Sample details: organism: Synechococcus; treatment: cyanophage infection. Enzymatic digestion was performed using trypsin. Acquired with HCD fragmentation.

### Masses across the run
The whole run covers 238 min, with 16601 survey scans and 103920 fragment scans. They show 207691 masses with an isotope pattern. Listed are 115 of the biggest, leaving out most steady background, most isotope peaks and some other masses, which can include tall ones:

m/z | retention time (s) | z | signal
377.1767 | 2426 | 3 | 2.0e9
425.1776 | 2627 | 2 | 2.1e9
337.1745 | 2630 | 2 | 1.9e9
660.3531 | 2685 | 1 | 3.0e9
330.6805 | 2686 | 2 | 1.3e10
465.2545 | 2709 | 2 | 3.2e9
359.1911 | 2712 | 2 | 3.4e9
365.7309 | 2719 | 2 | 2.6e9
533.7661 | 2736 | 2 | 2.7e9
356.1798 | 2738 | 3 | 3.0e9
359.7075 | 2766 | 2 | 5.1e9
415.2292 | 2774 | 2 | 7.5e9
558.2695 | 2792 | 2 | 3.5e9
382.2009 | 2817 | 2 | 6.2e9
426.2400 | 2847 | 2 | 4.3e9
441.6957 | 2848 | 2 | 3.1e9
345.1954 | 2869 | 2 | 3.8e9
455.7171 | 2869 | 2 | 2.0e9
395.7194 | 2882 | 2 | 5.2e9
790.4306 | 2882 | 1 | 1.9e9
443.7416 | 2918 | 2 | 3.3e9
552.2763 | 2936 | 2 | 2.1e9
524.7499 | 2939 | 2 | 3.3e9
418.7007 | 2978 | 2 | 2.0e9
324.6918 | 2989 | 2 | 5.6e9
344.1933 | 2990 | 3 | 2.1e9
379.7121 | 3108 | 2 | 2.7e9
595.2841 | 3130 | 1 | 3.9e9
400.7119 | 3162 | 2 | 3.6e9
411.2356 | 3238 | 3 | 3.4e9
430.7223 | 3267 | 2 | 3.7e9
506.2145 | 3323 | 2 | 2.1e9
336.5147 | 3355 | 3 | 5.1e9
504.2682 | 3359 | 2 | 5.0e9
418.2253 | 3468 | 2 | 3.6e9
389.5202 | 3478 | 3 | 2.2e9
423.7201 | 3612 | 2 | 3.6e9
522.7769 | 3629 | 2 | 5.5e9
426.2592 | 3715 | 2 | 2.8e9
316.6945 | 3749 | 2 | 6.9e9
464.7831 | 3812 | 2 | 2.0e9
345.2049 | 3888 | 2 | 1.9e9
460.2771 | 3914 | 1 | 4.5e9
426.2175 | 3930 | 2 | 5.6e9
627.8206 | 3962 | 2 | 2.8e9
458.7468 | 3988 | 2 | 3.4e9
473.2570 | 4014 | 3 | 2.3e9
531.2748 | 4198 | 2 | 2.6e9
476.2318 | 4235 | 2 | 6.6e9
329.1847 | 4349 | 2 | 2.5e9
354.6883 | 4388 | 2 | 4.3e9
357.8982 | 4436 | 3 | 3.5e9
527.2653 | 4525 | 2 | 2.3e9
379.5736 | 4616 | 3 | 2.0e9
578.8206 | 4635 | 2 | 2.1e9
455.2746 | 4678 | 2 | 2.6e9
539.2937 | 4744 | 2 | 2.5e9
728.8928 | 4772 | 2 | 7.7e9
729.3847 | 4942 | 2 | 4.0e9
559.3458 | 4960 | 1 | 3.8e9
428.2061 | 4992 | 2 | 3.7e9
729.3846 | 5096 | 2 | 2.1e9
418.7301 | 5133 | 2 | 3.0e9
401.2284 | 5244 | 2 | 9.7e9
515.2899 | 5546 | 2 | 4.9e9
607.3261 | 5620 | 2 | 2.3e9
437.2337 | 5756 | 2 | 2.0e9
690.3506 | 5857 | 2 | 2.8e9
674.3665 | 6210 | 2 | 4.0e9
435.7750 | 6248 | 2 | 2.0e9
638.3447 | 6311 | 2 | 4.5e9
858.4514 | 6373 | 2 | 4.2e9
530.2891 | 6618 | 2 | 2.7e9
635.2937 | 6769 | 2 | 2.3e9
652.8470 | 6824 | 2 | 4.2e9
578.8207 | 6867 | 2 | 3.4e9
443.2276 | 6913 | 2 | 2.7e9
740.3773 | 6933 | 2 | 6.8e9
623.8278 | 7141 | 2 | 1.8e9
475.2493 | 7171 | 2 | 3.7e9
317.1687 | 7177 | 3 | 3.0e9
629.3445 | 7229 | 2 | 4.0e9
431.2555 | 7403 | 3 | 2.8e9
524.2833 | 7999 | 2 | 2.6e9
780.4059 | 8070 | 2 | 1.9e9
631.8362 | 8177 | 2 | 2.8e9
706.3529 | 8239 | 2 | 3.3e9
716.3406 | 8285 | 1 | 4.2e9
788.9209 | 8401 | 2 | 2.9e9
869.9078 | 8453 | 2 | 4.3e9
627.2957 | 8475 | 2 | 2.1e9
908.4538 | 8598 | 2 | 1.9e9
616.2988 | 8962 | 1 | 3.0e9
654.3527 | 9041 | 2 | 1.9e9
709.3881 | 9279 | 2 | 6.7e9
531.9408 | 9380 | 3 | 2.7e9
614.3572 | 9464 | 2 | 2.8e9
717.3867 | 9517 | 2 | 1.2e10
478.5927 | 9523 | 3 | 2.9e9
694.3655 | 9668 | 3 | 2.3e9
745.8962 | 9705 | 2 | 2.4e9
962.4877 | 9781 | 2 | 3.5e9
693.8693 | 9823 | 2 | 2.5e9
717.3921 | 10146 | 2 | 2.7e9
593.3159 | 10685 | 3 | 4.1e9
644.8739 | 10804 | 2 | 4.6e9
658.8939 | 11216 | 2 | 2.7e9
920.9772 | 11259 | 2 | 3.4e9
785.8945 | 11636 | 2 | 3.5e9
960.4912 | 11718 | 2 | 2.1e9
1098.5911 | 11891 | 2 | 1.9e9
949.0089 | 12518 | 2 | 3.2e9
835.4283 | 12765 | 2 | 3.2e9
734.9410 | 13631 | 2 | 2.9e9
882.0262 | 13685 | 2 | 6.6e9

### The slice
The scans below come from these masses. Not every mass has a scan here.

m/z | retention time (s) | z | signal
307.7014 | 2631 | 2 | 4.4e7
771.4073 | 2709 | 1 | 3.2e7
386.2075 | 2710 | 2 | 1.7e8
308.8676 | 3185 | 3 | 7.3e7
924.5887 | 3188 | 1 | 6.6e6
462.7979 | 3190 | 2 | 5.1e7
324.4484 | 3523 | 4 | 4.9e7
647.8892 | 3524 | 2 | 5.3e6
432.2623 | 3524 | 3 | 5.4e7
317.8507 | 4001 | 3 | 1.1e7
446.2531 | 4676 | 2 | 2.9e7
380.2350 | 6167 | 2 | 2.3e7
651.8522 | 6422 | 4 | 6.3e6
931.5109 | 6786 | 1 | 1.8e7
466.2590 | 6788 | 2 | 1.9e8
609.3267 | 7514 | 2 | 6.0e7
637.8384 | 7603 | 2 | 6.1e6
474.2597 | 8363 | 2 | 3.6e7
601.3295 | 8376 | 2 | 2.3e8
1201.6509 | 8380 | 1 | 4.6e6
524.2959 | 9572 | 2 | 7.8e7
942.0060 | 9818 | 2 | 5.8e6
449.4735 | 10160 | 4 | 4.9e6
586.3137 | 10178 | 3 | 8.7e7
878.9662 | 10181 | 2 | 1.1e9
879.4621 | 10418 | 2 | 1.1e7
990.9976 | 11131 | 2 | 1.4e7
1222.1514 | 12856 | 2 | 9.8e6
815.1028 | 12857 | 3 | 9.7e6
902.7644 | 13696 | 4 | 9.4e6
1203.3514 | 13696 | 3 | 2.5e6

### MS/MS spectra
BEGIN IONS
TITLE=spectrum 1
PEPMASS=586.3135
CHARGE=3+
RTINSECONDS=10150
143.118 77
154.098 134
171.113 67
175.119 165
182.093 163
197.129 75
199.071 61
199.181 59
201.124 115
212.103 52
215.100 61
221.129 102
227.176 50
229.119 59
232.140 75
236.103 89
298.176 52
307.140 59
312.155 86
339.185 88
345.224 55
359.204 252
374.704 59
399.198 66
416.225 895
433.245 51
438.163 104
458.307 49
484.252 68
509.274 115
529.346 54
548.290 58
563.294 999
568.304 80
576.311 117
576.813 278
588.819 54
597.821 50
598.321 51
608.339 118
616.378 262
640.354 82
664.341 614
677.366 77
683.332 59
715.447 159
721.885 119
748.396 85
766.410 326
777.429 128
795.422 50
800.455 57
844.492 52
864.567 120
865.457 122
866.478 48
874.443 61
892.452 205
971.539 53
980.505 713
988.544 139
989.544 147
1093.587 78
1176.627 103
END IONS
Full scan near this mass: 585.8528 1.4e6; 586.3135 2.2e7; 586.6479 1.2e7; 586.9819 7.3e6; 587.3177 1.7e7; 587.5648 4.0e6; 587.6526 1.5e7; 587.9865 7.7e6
Candidate: VPTPNVSAVDLTFGPSR [99%]
Fragment annotation: 563.29 -> y5; 416.23 -> y4; 980.51 -> b10; 664.34 -> y6; 766.41 -> b8; 359.20 -> y3; 892.45 -> y8; 175.12 -> y1; 777.43 -> y7; 608.34 -> b6; 201.12 -> int DL-CO; 509.27 -> b5; 1176.63 -> b12-H2O; 748.40 -> b8-H2O; 1093.59 -> b11; 143.12 -> int AV-CO; 677.37 -> b7-H2O; 197.13 -> b2; 171.11 -> int AV; 399.20 -> y4-NH3; 874.44 -> y8-H2O; 229.12 -> int DL; 298.18 -> b3; 212.10 -> int PN

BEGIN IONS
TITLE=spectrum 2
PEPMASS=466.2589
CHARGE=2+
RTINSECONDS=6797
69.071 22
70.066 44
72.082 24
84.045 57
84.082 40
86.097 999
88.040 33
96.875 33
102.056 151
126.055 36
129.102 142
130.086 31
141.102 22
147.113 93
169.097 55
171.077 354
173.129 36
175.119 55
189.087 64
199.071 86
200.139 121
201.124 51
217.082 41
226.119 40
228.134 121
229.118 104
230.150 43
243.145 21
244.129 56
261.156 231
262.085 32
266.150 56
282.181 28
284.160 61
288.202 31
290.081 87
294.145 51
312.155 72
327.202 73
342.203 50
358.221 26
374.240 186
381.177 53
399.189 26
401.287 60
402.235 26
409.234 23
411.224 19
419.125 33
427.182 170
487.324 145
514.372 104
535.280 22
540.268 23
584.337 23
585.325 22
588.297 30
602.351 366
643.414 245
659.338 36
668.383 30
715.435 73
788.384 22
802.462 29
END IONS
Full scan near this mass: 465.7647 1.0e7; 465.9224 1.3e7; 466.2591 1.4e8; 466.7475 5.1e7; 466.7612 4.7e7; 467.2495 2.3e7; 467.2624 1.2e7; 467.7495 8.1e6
Candidate: ESIDLLNK [99%]
Fragment annotation: 86.10 -> Imm-L/I; 602.35 -> y5; 261.16 -> y2; 374.24 -> y3; 427.18 -> b4-H2O; 102.06 -> a1; 487.32 -> y4; 129.10 -> y1-H2O; 200.14 -> int LN-CO; 228.13 -> int LN; 229.12 -> int ID; 147.11 -> y1; 199.07 -> b2-H2O; 715.44 -> y6; 312.16 -> b3-H2O; 189.09 -> a2; 84.05 -> Imm-E-H2O; 244.13 -> y2-NH3; 201.12 -> int SI; 342.20 -> int IDL; 217.08 -> b2; 84.08 -> Imm-K-NH3; 173.13 -> int SI-CO; 88.04 -> Imm-D; 130.09 -> y1-NH3; 802.46 -> y7; 358.22 -> y6^2+; 584.34 -> y5-H2O; 540.27 -> b5-H2O; 585.33 -> y5-NH3; 243.15 -> y2-H2O

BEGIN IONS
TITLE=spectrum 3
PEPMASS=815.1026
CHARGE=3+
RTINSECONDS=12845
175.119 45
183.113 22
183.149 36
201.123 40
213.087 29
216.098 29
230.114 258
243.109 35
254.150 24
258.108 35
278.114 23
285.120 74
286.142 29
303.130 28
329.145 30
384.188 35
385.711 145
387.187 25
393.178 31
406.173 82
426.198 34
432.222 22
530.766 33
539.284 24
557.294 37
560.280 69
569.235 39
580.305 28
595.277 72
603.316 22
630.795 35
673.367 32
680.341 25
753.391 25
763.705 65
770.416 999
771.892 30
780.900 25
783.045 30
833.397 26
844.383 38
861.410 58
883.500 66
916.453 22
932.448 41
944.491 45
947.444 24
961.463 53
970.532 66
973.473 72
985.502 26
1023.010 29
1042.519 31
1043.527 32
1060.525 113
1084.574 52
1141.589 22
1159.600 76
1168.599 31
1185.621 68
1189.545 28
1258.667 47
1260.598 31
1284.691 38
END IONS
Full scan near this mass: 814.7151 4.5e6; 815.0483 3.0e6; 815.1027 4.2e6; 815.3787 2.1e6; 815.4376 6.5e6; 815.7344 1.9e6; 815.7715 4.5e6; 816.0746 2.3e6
Candidate: LSADGLFEQVVVTNSIPIQQER [99%]
Fragment annotation: 770.42 -> y6; 230.11 -> int EQ-CO; 385.71 -> y6^2+; 1060.53 -> b10; 1159.60 -> b11; 285.12 -> int TNS-H2O; 560.28 -> y4; 1185.62 -> y10; 970.53 -> y8; 883.50 -> y7; 961.46 -> b9; 1084.57 -> y9; 1258.67 -> b12; 175.12 -> y1; 201.12 -> b2; 1284.69 -> y11; 557.29 -> b6; 258.11 -> int EQ; 426.20 -> b5-H2O; 673.37 -> y5; 1043.53 -> b10-H2O 13C; 1168.60 -> y10-NH3; 1042.52 -> b10-H2O; 216.10 -> int TN; 286.14 -> int DGL; 303.13 -> int TNS; 833.40 -> b8; 387.19 -> b4; 753.39 -> y6-NH3; 539.28 -> b6-H2O; 254.15 -> b3-H2O; 1141.59 -> b11-H2O; 183.11 -> b2-H2O; 432.22 -> y3

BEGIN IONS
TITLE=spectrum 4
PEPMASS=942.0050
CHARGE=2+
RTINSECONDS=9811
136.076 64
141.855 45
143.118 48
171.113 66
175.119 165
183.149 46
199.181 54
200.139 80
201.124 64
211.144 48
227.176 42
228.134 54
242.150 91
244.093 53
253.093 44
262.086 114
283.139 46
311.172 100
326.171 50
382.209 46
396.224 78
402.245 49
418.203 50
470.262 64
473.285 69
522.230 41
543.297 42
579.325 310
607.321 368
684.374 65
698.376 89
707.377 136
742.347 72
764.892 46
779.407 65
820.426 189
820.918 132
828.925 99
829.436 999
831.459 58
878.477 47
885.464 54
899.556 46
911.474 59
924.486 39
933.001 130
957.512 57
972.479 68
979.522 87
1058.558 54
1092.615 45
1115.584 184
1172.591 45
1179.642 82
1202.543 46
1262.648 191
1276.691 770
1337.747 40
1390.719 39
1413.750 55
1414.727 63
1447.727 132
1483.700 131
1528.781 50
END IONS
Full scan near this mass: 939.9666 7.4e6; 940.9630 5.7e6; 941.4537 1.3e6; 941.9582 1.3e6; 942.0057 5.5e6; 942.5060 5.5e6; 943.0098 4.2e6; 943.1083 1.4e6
Candidate: LLQDHPSLTVTFLGGER [99%]
Fragment annotation: 1276.69 -> y12; 607.32 -> b5; 579.33 -> a5; 175.12 -> y1; 707.38 -> y13^2+; 933.00 -> p-H2O^2+; 828.93 -> y15^2+; 698.38 -> y13-H2O^2+; 979.52 -> y9; 1179.64 -> y11; 779.41 -> y7; 470.26 -> b4; 1413.75 -> y13; 885.46 -> y16^2+; 228.13 -> int LGG; 199.18 -> a2; 244.09 -> int GGE; 418.20 -> y4; 1528.78 -> y14; 878.48 -> y8; 764.89 -> y14^2+; 1092.62 -> y10; 227.18 -> b2

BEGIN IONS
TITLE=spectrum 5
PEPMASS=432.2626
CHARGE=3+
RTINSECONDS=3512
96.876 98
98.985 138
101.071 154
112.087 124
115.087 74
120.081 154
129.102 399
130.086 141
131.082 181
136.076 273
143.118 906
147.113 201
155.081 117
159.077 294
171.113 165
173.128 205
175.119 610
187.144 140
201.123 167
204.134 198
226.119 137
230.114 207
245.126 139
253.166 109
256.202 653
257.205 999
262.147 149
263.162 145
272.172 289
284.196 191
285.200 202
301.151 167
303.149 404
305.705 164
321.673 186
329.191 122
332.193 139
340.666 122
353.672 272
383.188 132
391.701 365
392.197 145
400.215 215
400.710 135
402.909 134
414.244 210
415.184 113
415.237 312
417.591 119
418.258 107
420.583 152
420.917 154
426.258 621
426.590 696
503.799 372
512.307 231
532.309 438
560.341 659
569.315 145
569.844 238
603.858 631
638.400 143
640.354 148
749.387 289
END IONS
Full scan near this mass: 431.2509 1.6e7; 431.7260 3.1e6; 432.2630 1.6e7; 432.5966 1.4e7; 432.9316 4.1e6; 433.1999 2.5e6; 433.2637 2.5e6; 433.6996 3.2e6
Candidate: ASLRPIAGTRPR [90%]
Fragment annotation: 426.59 -> p-NH3^3+; 560.34 -> y10-NH3^2+; 603.86 -> y11-NH3^2+; 426.26 -> p-H2O^3+; 175.12 -> y1; 159.08 -> b2; 272.17 -> y2; 512.31 -> b10^2+; 230.11 -> int AGT; 131.08 -> a2; 640.35 -> y6-NH3; 569.32 -> y5-NH3; 263.16 -> b5^2+; 638.40 -> b6; 112.09 -> Imm-R-NH3; 329.19 -> y6^2+

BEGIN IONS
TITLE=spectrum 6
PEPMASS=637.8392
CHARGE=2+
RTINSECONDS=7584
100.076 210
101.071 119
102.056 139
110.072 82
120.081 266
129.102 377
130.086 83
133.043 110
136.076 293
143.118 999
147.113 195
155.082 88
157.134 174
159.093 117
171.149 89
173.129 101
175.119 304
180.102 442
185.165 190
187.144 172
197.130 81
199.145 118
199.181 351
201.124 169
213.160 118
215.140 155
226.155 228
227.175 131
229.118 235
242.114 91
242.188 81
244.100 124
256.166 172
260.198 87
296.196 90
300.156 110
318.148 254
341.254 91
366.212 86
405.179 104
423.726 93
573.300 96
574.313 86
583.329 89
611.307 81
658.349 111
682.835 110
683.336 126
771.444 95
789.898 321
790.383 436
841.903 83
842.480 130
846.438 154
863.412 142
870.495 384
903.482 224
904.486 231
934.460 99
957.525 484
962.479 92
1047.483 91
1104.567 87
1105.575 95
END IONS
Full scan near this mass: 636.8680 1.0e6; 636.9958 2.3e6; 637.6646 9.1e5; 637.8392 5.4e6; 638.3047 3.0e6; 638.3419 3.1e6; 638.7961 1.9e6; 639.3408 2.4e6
Candidate: [Carbamidomethyl]-LM[Oxidation]SPEAEAILK [85%]; something else [15%]
Fragment annotation: 143.12 -> a1; 957.53 -> y9; 870.50 -> y8; 129.10 -> y1-H2O; 318.15 -> b2; 147.11 -> y1; 102.06 -> Imm-E; 405.18 -> b3; 1105.58 -> y10 13C; 260.20 -> y2; 1104.57 -> y10; 130.09 -> y1-NH3; 611.31 -> int PEAEAI; 242.19 -> y2-H2O

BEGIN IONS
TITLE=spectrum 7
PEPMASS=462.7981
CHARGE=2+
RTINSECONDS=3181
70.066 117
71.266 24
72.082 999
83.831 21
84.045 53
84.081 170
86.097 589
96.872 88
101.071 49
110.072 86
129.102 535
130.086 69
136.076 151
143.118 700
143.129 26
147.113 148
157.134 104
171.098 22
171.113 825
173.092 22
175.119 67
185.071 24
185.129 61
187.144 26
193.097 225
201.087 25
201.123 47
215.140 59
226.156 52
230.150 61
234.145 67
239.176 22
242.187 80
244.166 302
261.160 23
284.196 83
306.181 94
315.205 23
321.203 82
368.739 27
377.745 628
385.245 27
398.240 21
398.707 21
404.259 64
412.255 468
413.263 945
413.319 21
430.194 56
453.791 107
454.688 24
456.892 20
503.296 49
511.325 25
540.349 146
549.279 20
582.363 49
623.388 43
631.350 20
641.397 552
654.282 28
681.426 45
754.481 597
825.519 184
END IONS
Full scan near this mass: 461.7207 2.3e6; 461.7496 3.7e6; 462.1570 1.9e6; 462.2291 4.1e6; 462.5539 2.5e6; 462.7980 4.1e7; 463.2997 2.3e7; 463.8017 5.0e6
Candidate: VALTKPAPK [99%]
Fragment annotation: 72.08 -> Imm-V; 413.26 -> y8^2+; 171.11 -> b2; 143.12 -> a2; 377.75 -> y7^2+; 754.48 -> y7; 86.10 -> Imm-L/I; 641.40 -> y6; 129.10 -> y1-H2O; 412.26 -> y4; 244.17 -> y2; 825.52 -> y8; 84.08 -> Imm-K-NH3; 147.11 -> y1; 540.35 -> y5; 70.07 -> Imm-P; 453.79 -> p-H2O^2+; 157.13 -> int AL-CO; 284.20 -> b3; 321.20 -> y6^2+; 130.09 -> y1-NH3; 404.26 -> y8-H2O^2+; 230.15 -> int TK; 185.13 -> int AL; 215.14 -> int LT; 226.16 -> y2-H2O; 681.43 -> b7; 623.39 -> y6-H2O; 368.74 -> y7-H2O^2+; 385.25 -> b4; 187.14 -> int LT-CO; 315.21 -> y3; 398.24 -> int TKPA

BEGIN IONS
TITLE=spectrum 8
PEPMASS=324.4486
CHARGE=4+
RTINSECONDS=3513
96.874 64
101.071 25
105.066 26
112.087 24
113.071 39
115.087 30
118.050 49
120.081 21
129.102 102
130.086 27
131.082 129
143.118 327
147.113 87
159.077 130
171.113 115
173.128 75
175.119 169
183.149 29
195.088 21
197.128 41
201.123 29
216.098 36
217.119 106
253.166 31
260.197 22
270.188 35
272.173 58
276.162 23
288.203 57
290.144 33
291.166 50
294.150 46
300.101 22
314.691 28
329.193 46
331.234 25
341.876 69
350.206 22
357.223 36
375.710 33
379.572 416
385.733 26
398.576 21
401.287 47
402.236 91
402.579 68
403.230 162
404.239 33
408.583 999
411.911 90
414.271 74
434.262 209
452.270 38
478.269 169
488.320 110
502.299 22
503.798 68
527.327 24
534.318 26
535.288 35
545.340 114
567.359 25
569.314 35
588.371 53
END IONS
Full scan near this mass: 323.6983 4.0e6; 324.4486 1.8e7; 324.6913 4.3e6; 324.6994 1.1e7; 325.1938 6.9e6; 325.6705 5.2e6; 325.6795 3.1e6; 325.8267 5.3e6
Same neutral mass as scan 5, in a different charge state and at about the same time. Recurring here: scan 5's b2, y1, y2 and y6^2+.
Candidate: ASLRPIAGTRPR [98%]
Fragment annotation: 408.58 -> y11^3+; 379.57 -> y10^3+; 434.26 -> b9^2+; 175.12 -> y1; 159.08 -> b2; 131.08 -> a2; 173.13 -> int SL-CO; 341.88 -> b10^3+; 503.80 -> b10-NH3^2+; 272.17 -> y2; 329.19 -> y6^2+; 357.22 -> int SLR; 569.31 -> y5-NH3; 201.12 -> int SL; 385.73 -> y7^2+; 112.09 -> Imm-R-NH3

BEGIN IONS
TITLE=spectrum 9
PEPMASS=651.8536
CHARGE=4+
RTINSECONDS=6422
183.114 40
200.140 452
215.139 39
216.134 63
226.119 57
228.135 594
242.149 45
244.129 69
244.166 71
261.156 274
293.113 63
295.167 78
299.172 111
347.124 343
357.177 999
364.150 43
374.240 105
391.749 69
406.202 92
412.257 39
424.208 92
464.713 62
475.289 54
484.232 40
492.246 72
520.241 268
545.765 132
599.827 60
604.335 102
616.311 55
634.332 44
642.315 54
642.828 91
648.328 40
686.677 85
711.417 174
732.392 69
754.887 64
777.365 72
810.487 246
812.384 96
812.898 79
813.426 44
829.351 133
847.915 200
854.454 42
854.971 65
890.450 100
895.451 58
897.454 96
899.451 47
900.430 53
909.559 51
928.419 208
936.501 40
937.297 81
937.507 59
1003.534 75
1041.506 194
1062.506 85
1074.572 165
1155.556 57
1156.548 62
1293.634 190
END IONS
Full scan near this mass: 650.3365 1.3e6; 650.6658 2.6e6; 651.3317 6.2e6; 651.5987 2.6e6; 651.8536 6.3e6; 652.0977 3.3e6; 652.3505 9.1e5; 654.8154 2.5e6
Candidate: VKVQAGAGVVADSKPTAEYQETLNK picked at isotope +1 [90%]
Fragment annotation: 228.14 -> int AGV; 261.16 -> y2; 810.49 -> b9; 847.92 -> y15^2+; 1293.63 -> y11; 711.42 -> b8; 299.17 -> int VQA; 374.24 -> y3; 604.34 -> y5; 897.45 -> y16^2+; 732.39 -> y6; 244.13 -> y2-NH3; 854.97 -> b18^2+; 754.89 -> y13^2+; 895.45 -> y7; 475.29 -> y4; 909.56 -> b10; 364.15 -> int AEY; 936.50 -> b19^2+

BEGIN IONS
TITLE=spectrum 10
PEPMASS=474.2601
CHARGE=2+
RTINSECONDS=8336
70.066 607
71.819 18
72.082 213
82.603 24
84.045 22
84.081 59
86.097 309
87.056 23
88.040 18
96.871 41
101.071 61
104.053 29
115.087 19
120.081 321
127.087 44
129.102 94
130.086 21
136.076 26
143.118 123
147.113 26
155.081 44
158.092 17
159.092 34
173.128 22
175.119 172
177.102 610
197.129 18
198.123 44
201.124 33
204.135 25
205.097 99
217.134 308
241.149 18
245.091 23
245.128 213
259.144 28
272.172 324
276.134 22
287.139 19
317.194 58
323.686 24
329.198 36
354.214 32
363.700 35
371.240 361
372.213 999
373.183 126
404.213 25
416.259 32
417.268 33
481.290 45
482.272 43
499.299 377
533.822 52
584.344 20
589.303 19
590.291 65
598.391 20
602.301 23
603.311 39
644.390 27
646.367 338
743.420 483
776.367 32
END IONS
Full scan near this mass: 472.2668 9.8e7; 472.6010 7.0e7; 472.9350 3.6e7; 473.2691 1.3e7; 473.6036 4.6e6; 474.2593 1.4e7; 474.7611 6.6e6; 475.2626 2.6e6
Candidate: GFPFQPVR [99%]
Fragment annotation: 372.21 -> y6^2+; 177.10 -> a2; 70.07 -> Imm-P; 743.42 -> y6; 499.30 -> y4; 371.24 -> y3; 646.37 -> y5; 120.08 -> Imm-F; 217.13 -> int FP-CO; 245.13 -> int FP; 72.08 -> Imm-V; 175.12 -> y1; 205.10 -> b2; 101.07 -> Imm-Q; 481.29 -> y4-H2O; 482.27 -> y4-NH3; 363.70 -> y6-NH3^2+; 354.21 -> y3-NH3; 323.69 -> y5^2+; 84.05 -> Imm-Q-NH3; 276.13 -> int FQ; 197.13 -> int PV; 158.09 -> y1-NH3

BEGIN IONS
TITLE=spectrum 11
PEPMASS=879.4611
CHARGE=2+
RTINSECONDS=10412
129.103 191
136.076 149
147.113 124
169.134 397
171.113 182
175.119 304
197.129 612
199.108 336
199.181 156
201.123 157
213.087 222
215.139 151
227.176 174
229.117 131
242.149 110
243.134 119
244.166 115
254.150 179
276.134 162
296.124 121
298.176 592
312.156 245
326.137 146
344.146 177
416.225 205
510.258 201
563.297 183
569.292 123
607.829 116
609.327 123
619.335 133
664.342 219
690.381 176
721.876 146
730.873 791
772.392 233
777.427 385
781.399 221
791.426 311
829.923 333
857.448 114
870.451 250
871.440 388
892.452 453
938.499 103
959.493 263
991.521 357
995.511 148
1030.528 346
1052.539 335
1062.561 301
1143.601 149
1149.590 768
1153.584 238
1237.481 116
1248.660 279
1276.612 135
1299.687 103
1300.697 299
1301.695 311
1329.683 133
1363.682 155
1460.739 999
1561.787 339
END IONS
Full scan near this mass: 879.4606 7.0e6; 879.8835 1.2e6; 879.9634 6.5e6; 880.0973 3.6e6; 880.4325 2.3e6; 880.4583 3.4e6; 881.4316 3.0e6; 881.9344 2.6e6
Relative to scan 1, the neutral mass is about 0.99 Da heavier. Shared peaks include that scan's b2, b3, y1, y4, y5, y6, y7 and y8. Moved by the same mass: that scan's b5 to 510.26, b6 to 609.33.
Candidate: VPTPN[Deamidated]VSAVDLTFGPSR [99%]
Fragment annotation: 1460.74 -> y14; 730.87 -> y14^2+; 1149.59 -> y11; 197.13 -> b2; 298.18 -> b3; 892.45 -> y8; 169.13 -> a2; 777.43 -> y7; 991.52 -> y9; 1561.79 -> y15; 199.11 -> int PT; 829.92 -> y16^2+; 175.12 -> y1; 1062.56 -> y10; 1248.66 -> y12; 870.45 -> p-H2O^2+; 312.16 -> int PN[Deamidated]V; 772.39 -> y15-H2O^2+; 213.09 -> int PN[Deamidated]; 781.40 -> y15^2+; 664.34 -> y6; 416.23 -> y4; 510.26 -> b5; 563.30 -> y5; 171.11 -> int AV; 201.12 -> int DL-CO; 1363.68 -> y13; 215.14 -> int LT; 229.12 -> int DL; 609.33 -> b6; 569.29 -> int PN[Deamidated]VSAV

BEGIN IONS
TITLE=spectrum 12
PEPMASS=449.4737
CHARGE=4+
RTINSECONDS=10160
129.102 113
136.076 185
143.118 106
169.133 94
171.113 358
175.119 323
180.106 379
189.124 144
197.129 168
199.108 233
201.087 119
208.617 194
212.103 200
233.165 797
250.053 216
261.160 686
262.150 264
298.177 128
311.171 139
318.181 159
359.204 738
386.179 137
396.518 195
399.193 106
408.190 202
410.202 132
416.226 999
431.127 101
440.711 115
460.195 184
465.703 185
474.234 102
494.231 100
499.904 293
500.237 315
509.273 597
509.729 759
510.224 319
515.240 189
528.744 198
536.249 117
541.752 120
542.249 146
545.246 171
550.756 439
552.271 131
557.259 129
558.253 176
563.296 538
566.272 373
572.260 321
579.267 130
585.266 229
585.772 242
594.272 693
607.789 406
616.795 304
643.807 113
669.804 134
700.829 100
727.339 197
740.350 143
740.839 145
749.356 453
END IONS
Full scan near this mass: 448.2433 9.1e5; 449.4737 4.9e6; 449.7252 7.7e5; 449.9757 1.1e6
Against scan 1, the neutral mass is about 37.95 Da heavier. The peaks in common include that scan's b2, b3, b5, y1, y3, y4 and y5.
Candidate: VPTPNVSAVDLTFGPSR with a calcium ion in place of two protons (+37.947 Da) (unlocalised) [90%]
Fragment annotation: 416.23 -> y4; 359.20 -> y3; 594.27 -> y11^2+; 509.27 -> b5; 563.30 -> y5; 749.36 -> y14^2+; 550.76 -> y10^2+; 180.11 -> y3^2+; 171.11 -> int AV; 175.12 -> y1; 262.15 -> y2; 585.77 -> y11-H2O^2+ 13C; 199.11 -> int PT; 585.27 -> y11-H2O^2+; 212.10 -> int PN; 208.62 -> y4^2+; 515.24 -> y9^2+; 465.70 -> y8^2+; 197.13 -> b2; 542.25 -> y10-NH3^2+; 740.84 -> y14-NH3^2+; 740.35 -> y14-H2O^2+; 311.17 -> int PNV; 410.20 -> int PTPN; 298.18 -> b3; 541.75 -> y10-H2O^2+; 643.81 -> y12^2+; 143.12 -> int AV-CO; 700.83 -> y13^2+; 169.13 -> a2

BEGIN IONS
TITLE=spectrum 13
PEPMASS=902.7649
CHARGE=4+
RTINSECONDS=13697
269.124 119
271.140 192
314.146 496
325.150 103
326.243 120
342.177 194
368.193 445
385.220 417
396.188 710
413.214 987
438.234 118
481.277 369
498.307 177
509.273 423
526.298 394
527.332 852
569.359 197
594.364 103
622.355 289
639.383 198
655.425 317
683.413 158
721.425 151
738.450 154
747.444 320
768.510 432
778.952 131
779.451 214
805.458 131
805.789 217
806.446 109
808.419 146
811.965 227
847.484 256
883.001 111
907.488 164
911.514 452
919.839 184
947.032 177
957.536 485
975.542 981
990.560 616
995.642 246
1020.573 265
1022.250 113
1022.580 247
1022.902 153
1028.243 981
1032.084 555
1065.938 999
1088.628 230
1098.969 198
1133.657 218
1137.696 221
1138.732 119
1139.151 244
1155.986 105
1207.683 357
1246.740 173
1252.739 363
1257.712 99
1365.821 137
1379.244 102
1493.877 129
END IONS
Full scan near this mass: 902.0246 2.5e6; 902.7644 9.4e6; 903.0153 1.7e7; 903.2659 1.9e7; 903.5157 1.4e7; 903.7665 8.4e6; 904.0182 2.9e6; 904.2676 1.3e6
Candidate: AAGNVILVIDEVHTLIGAGAAEGAIDAANILKPALAR [99%]
Fragment annotation: 1065.94 -> y32^3+; 413.21 -> b5; 975.54 -> y21^2+; 1028.24 -> y31^3+; 527.33 -> y5; 396.19 -> b5-NH3; 990.56 -> y30^3+; 1032.08 -> y22^2+; 314.15 -> b4; 957.54 -> y29^3+; 911.51 -> y19^2+; 768.51 -> y7; 509.27 -> b6-NH3; 385.22 -> a5; 526.30 -> b6; 1252.74 -> y12; 1207.68 -> y25^2+; 747.44 -> y15^2+; 655.43 -> y6; 622.36 -> b7-NH3; 847.48 -> y17^2+; 995.64 -> y9; 1139.15 -> y24^2+; 1088.63 -> y23^2+; 811.97 -> y16^2+; 805.79 -> y25^3+ 13C; 639.38 -> b7; 1098.97 -> y33^3+; 569.36 -> y11^2+; 342.18 -> int AGNV; 271.14 -> int GNV; 919.84 -> y28^3+; 498.31 -> a6; 947.03 -> y20^2+; 683.41 -> y13^2+; 738.45 -> b8; 721.43 -> b8-NH3; 1365.82 -> y13; 805.46 -> y25^3+; 1493.88 -> y15; 326.24 -> int VIL; 883.00 -> y18^2+; 1155.99 -> y35^3+; 1379.24 -> y28^2+

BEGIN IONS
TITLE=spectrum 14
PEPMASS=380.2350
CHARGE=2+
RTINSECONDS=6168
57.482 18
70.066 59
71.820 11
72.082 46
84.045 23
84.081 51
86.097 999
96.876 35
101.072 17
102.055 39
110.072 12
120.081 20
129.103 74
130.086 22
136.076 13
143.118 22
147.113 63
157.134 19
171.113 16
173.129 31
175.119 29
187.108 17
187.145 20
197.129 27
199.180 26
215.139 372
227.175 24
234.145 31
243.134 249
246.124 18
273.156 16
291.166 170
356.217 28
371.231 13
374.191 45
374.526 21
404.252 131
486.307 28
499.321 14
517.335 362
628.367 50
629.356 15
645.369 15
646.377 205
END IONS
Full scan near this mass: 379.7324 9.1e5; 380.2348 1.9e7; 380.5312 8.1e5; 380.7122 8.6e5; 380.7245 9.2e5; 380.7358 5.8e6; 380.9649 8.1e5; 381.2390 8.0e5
Candidate: LELLGSK [99%]
Fragment annotation: 86.10 -> Imm-L/I; 215.14 -> a2; 517.34 -> y5; 243.13 -> b2; 646.38 -> y6; 291.17 -> y3; 404.25 -> y4; 129.10 -> y1-H2O; 147.11 -> y1; 84.08 -> Imm-K-NH3; 628.37 -> y6-H2O; 102.06 -> Imm-E; 234.15 -> y2; 356.22 -> b3; 199.18 -> int LL-CO; 227.18 -> int LL; 84.05 -> Imm-E-H2O; 143.12 -> int LG-CO; 130.09 -> y1-NH3; 171.11 -> int LG; 273.16 -> y3-H2O; 629.36 -> y6-NH3; 499.32 -> y5-H2O; 371.23 -> p-H2O^2+

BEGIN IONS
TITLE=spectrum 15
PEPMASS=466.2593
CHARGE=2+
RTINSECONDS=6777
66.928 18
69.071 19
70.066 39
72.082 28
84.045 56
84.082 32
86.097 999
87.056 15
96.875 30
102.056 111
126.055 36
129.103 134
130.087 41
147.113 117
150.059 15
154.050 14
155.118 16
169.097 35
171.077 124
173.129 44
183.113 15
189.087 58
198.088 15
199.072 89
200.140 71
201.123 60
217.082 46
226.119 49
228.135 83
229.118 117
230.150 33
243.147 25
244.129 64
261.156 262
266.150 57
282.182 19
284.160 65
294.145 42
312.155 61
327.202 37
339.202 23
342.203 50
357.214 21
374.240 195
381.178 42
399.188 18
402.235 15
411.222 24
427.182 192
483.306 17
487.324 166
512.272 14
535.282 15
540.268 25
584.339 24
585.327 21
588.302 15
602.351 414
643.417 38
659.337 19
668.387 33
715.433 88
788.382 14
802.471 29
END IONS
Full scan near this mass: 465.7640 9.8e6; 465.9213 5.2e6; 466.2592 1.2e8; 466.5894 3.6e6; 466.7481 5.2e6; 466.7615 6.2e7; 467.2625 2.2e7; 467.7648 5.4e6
Same precursor as scan 2 and at about the same time. Recurring here: scan 2's b2, y1, y2, y3, y4, y5, y6 and y7.
Candidate: ESIDLLNK [99%]
Fragment annotation: 86.10 -> Imm-L/I; 602.35 -> y5; 261.16 -> y2; 374.24 -> y3; 427.18 -> b4-H2O; 487.32 -> y4; 129.10 -> y1-H2O; 229.12 -> int ID; 147.11 -> y1; 102.06 -> a1; 199.07 -> b2-H2O; 715.43 -> y6; 228.14 -> int LN; 200.14 -> int LN-CO; 244.13 -> y2-NH3; 312.16 -> b3-H2O; 201.12 -> int SI; 189.09 -> a2; 84.05 -> Imm-E-H2O; 342.20 -> int IDL; 217.08 -> b2; 173.13 -> int SI-CO; 130.09 -> y1-NH3; 84.08 -> Imm-K-NH3; 802.47 -> y7; 243.15 -> y2-H2O; 540.27 -> b5-H2O; 584.34 -> y5-H2O; 585.33 -> y5-NH3; 357.21 -> y3-NH3; 87.06 -> Imm-N; 183.11 -> int SI-H2O

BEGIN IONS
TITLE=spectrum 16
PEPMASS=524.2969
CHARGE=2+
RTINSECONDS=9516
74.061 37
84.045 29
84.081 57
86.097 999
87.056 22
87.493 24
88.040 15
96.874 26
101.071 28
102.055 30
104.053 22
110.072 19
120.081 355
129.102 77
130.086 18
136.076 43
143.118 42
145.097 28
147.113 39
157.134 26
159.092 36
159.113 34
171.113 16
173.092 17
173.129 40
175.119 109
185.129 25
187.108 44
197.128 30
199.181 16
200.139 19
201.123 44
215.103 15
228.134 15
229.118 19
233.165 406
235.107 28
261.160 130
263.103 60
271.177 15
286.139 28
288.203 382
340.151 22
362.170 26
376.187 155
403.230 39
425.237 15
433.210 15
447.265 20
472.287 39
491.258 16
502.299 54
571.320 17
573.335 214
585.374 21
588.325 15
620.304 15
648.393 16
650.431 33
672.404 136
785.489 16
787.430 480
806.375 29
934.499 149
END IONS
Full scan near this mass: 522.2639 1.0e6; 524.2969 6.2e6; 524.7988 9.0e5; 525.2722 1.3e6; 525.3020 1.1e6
Candidate: IFDVAVDIR [99%]
Fragment annotation: 86.10 -> Imm-L/I; 787.43 -> y7; 233.17 -> a2; 288.20 -> y2; 120.08 -> Imm-F; 573.34 -> y5; 376.19 -> b3; 934.50 -> y8; 672.40 -> y6; 261.16 -> b2; 175.12 -> y1; 263.10 -> int FD; 502.30 -> y4; 201.12 -> int DI-CO; 187.11 -> int DV-CO; 143.12 -> int VA-CO; 403.23 -> y3; 235.11 -> int FD-CO; 286.14 -> int DVA; 362.17 -> int FDV; 229.12 -> int DI; 171.11 -> int VA; 271.18 -> y2-NH3; 215.10 -> int DV; 433.21 -> int FDVA; 88.04 -> Imm-D

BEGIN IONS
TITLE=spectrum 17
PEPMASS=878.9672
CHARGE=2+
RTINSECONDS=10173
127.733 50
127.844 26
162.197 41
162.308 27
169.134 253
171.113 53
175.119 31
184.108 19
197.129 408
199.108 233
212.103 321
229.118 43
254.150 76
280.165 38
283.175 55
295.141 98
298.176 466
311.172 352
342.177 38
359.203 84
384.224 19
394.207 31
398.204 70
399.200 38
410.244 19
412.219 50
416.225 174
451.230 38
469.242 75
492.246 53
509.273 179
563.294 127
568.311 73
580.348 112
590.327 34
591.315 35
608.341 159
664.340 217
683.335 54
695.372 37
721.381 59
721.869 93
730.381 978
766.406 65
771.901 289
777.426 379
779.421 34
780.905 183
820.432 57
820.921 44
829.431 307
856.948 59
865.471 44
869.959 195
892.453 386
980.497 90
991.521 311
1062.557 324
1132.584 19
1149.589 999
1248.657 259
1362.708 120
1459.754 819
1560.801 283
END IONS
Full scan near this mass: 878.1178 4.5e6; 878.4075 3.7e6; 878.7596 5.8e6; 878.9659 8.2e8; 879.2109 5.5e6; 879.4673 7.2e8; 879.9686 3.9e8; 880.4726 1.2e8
Same neutral mass as scan 1, in a different charge state and at about the same time. The peaks in common include that scan's b10, y1, y3, y4, y5, y6, y7 and y8.
Candidate: VPTPNVSAVDLTFGPSR [99%]
Fragment annotation: 1149.59 -> y11; 730.38 -> y14^2+; 1459.75 -> y14; 298.18 -> b3; 197.13 -> b2; 892.45 -> y8; 777.43 -> y7; 311.17 -> int PNV; 1062.56 -> y10; 212.10 -> int PN; 991.52 -> y9; 829.43 -> y16^2+; 771.90 -> y15-H2O^2+; 1560.80 -> y15; 1248.66 -> y12; 169.13 -> a2; 199.11 -> int PT; 664.34 -> y6; 869.96 -> p-H2O^2+; 780.91 -> y15^2+; 509.27 -> b5; 416.23 -> y4; 608.34 -> b6; 563.29 -> y5; 1362.71 -> y13; 580.35 -> a6; 721.87 -> y14-NH3^2+; 980.50 -> b10; 359.20 -> y3; 469.24 -> int PNVSA; 568.31 -> int PNVSAV; 398.20 -> int PNVS; 766.41 -> b8; 721.38 -> y14-H2O^2+; 820.43 -> y16-H2O^2+; 171.11 -> int AV; 492.25 -> b5-NH3; 412.22 -> int TPNV; 865.47 -> b9; 820.92 -> y16-NH3^2+; 229.12 -> int DL; 342.18 -> y3-NH3; 399.20 -> y4-NH3; 280.17 -> b3-H2O; 695.37 -> b7; 591.32 -> b6-NH3; 590.33 -> b6-H2O; 175.12 -> y1; 184.11 -> int PN-CO

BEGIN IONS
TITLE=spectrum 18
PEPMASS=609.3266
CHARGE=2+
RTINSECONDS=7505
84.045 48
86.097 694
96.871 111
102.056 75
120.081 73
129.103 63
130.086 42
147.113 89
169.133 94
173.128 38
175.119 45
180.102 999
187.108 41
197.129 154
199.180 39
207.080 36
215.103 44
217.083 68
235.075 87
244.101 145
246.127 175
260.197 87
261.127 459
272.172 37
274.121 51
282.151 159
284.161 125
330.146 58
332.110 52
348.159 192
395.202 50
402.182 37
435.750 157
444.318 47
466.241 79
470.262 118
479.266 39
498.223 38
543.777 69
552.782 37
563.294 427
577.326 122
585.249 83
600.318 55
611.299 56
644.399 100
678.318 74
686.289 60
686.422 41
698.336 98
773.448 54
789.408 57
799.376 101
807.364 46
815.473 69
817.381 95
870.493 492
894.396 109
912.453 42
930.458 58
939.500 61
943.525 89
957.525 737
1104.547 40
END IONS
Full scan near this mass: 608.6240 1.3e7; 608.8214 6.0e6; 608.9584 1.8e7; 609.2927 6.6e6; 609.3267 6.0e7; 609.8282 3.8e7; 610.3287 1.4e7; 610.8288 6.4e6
Against scan 6, the neutral mass is about 57.03 Da lighter. Shared peaks include scan 6's y1, y2, y8 and y9. Shifted by that mass: that scan's b2 to 261.13, b3 to 348.16.
Candidate: LM[Oxidation]SPEAEAILK [99%]
Fragment annotation: 957.53 -> y9; 86.10 -> Imm-L/I; 870.49 -> y8; 261.13 -> b2; 348.16 -> b3; 435.75 -> y8^2+; 197.13 -> b2-CH4SO; 284.16 -> b3-CH4SO; 577.33 -> p-CH4SO^2+; 470.26 -> y9-H2O^2+; 644.40 -> y6; 147.11 -> y1; 260.20 -> y2; 235.08 -> int M[Oxidation]S; 102.06 -> Imm-E; 543.78 -> y10-H2O^2+; 129.10 -> y1-H2O; 330.15 -> b3-H2O; 611.30 -> int PEAEAI; 600.32 -> p-H2O^2+; 773.45 -> y7; 84.05 -> Imm-E-H2O; 444.32 -> y4; 130.09 -> y1-NH3; 479.27 -> y9^2+; 498.22 -> int PEAEA; 552.78 -> y10^2+; 207.08 -> int M[Oxidation]S-CO

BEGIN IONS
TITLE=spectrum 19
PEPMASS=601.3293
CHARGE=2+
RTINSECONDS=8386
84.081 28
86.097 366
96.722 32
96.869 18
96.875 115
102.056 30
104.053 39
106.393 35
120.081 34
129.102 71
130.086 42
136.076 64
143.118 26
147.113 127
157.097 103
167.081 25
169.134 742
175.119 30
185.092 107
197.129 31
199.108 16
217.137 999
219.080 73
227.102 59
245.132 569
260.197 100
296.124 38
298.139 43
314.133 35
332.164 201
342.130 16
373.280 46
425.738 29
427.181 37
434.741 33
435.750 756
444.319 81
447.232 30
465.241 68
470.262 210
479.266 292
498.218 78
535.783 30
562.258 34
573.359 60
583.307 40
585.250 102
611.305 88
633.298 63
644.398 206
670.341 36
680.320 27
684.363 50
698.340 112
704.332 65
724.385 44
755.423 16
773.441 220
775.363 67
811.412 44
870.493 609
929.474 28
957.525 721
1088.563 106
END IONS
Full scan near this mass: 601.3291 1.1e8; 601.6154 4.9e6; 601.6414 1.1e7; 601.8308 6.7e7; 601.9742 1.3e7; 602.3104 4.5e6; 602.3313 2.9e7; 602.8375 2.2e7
Compared with scan 18, this peptide measures about 15.99 Da lighter. The peaks in common include scan 18's y2, y4, y6, y7, y8, y8^2+, y9 and y9^2+. Moved by the same mass: that scan's b2 to 245.13, b3 to 332.16.
Candidate: LMSPEAEAILK [99%]
Fragment annotation: 217.14 -> a2; 435.75 -> y8^2+; 957.53 -> y9; 870.49 -> y8; 245.13 -> b2; 86.10 -> Imm-L/I; 479.27 -> y9^2+; 773.44 -> y7; 470.26 -> y9-H2O^2+; 644.40 -> y6; 332.16 -> b3; 147.11 -> y1; 185.09 -> int SP; 1088.56 -> y10; 157.10 -> int SP-CO; 260.20 -> y2; 611.31 -> int PEAEAI; 444.32 -> y4; 498.22 -> int PEAEA; 219.08 -> int MS; 129.10 -> y1-H2O; 573.36 -> y5; 227.10 -> int PE; 373.28 -> y3; 298.14 -> int PEA; 130.09 -> y1-NH3; 104.05 -> Imm-M; 296.12 -> int SPE-H2O; 427.18 -> int PEAE; 314.13 -> int SPE; 535.78 -> y10-H2O^2+; 102.06 -> Imm-E; 84.08 -> Imm-K-NH3; 167.08 -> int SP-H2O; 199.11 -> int PE-CO; 755.42 -> y7-H2O

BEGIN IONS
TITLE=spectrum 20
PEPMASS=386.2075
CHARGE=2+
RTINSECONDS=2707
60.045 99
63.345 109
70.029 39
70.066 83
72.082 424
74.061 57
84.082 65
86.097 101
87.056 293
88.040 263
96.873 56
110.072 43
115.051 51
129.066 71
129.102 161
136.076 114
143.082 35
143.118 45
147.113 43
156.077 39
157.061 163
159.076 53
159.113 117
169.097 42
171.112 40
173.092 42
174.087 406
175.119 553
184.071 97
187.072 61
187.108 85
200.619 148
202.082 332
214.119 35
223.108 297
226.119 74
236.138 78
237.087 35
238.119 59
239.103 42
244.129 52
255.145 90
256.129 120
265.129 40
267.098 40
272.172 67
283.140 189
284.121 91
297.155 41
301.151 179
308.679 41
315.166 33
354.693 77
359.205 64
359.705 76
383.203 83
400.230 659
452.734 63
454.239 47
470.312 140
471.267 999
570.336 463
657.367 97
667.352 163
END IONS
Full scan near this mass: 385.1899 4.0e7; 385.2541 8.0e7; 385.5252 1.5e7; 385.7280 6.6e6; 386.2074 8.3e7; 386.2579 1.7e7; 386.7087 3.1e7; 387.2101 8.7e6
Candidate: NSVAPQR [99%]
Fragment annotation: 471.27 -> y4; 400.23 -> y3; 175.12 -> y1; 570.34 -> y5; 72.08 -> Imm-V; 174.09 -> a2; 202.08 -> b2; 87.06 -> a1; 283.14 -> b3-H2O; 301.15 -> b3; 159.11 -> int SV-CO; 60.05 -> Imm-S; 184.07 -> b2-H2O; 657.37 -> y6; 284.12 -> b3-NH3; 187.11 -> int SV; 70.07 -> Imm-P; 383.20 -> y3-NH3; 236.14 -> y4^2+; 226.12 -> int PQ; 454.24 -> y4-NH3; 143.12 -> int VA-CO; 169.10 -> int AP; 297.16 -> int APQ; 171.11 -> int VA

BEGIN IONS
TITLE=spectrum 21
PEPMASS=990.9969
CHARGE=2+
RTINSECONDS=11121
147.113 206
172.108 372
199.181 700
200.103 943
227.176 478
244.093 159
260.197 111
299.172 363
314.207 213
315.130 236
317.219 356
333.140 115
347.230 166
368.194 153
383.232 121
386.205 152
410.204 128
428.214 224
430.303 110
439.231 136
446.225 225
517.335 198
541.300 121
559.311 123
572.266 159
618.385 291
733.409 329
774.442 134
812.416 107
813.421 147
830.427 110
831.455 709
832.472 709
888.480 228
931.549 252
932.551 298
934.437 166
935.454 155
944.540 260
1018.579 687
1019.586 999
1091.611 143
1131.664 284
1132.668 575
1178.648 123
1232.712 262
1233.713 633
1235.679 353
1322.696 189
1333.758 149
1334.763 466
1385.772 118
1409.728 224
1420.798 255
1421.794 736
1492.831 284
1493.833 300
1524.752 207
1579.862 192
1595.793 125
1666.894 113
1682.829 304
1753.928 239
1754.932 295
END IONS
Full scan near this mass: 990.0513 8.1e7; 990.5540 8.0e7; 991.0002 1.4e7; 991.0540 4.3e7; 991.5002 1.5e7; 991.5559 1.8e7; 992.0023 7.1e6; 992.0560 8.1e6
Candidate: unidentified
Several fragments fit a peptide of similar m/z: LISSSASTTLSVVDTSIGIK, charge 2, m/z 990.05; its peaks: 147.11 -> y1; 227.18 -> b2; 260.20 -> y2; 314.21 -> b3; 317.22 -> y3; 430.30 -> y4; 517.34 -> y5; 559.31 -> b6; 618.39 -> y6; 733.41 -> y7; 832.47 -> y8; 931.55 -> y9; 1018.58 -> y10; 1131.66 -> y11; 1232.71 -> y12; 1333.76 -> y13; 1420.80 -> y14

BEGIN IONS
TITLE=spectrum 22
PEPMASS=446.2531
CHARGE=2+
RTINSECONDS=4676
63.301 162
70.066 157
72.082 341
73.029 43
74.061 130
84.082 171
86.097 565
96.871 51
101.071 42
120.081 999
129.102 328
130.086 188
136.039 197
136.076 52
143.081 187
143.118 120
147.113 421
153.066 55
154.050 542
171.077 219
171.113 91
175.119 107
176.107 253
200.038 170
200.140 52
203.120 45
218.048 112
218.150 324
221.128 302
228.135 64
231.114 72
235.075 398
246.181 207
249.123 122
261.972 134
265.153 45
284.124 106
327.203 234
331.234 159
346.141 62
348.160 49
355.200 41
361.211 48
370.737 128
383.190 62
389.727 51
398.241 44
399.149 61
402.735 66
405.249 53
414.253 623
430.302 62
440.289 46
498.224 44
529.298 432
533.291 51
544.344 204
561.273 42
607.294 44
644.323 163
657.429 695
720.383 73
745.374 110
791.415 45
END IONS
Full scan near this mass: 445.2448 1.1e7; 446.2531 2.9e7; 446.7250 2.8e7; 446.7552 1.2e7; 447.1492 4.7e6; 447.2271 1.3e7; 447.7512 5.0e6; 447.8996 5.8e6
Candidate: SM[Oxidation]LNVIAK [99%]
Fragment annotation: 657.43 -> y6; 414.25 -> p-CH4SO^2+; 86.10 -> Imm-L/I; 147.11 -> y1; 235.08 -> b2; 72.08 -> Imm-V; 129.10 -> y1-H2O; 218.15 -> y2; 327.20 -> int LNV; 171.08 -> b2-CH4SO; 544.34 -> y5; 130.09 -> y1-NH3; 84.08 -> Imm-K-NH3; 331.23 -> y3; 370.74 -> y7-CH4SO^2+; 402.74 -> y7^2+; 430.30 -> y4; 200.14 -> y2-H2O; 348.16 -> b3; 440.29 -> int LNVI; 398.24 -> int NVIA; 561.27 -> b5
Likely co-fragmented peptide: FTDPADVK, charge 2, m/z 446.72; its peaks: 246.18 -> y2; 249.12 -> b2; 361.21 -> y3; 529.30 -> y5; 644.32 -> y6; 745.37 -> y7

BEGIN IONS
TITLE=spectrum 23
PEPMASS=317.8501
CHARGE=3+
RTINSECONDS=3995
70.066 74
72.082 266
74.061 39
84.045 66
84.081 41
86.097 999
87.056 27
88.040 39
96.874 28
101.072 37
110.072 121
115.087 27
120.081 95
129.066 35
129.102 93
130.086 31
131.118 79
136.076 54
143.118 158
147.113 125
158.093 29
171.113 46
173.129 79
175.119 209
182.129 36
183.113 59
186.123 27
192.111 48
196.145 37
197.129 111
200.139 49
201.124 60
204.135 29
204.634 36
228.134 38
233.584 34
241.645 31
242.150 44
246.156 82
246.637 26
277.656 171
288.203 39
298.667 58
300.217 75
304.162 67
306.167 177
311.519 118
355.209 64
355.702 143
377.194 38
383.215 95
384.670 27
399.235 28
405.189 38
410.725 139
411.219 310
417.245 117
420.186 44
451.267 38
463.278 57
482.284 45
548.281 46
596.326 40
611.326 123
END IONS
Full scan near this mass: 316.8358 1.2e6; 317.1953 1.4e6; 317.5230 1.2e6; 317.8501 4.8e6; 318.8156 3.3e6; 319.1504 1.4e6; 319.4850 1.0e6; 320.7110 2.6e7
Candidate: QILDVHAR [95%]
Fragment annotation: 86.10 -> Imm-L/I; 72.08 -> Imm-V; 175.12 -> y1; 355.70 -> y6^2+; 110.07 -> Imm-H; 383.22 -> y3; 246.16 -> y2; 84.05 -> Imm-Q-NH3; 192.11 -> y3^2+; 482.28 -> y4; 242.15 -> b2; 88.04 -> Imm-D; 101.07 -> a1; 241.65 -> y4^2+; 158.09 -> y1-NH3

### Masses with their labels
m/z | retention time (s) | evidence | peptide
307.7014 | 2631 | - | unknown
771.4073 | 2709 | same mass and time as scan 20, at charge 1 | NSVAPQR
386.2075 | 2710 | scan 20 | NSVAPQR
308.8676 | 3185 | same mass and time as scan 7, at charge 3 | VALTKPAPK
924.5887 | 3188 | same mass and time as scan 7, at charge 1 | VALTKPAPK
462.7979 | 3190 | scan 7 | VALTKPAPK
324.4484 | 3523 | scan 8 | ASLRPIAGTRPR
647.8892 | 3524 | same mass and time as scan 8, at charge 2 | ASLRPIAGTRPR
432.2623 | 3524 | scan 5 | ASLRPIAGTRPR
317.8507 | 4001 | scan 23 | QILDVHAR
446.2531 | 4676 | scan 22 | SM[Oxidation]LNVIAK
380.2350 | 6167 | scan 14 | LELLGSK
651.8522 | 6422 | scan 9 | VKVQAGAGVVADSKPTAEYQETLNK picked at isotope +1
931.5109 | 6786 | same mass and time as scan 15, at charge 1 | ESIDLLNK
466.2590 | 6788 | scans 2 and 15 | ESIDLLNK
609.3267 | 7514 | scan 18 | LM[Oxidation]SPEAEAILK
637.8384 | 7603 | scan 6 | [Carbamidomethyl]-LM[Oxidation]SPEAEAILK
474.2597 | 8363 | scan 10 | GFPFQPVR
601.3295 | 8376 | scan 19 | LMSPEAEAILK
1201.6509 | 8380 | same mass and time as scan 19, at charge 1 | LMSPEAEAILK
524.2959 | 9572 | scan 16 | IFDVAVDIR
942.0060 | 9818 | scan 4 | LLQDHPSLTVTFLGGER
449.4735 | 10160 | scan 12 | VPTPNVSAVDLTFGPSR and a calcium ion in place of two protons (+37.947 Da), position not fixed by the fragments
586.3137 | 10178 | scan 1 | VPTPNVSAVDLTFGPSR
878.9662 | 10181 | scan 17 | VPTPNVSAVDLTFGPSR
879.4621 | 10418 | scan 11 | VPTPN[Deamidated]VSAVDLTFGPSR
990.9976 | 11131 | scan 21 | unknown
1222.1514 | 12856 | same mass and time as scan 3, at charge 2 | LSADGLFEQVVVTNSIPIQQER
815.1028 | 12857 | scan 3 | LSADGLFEQVVVTNSIPIQQER
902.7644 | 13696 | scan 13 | AAGNVILVIDEVHTLIGAGAAEGAIDAANILKPALAR
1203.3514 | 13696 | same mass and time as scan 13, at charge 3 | AAGNVILVIDEVHTLIGAGAAEGAIDAANILKPALAR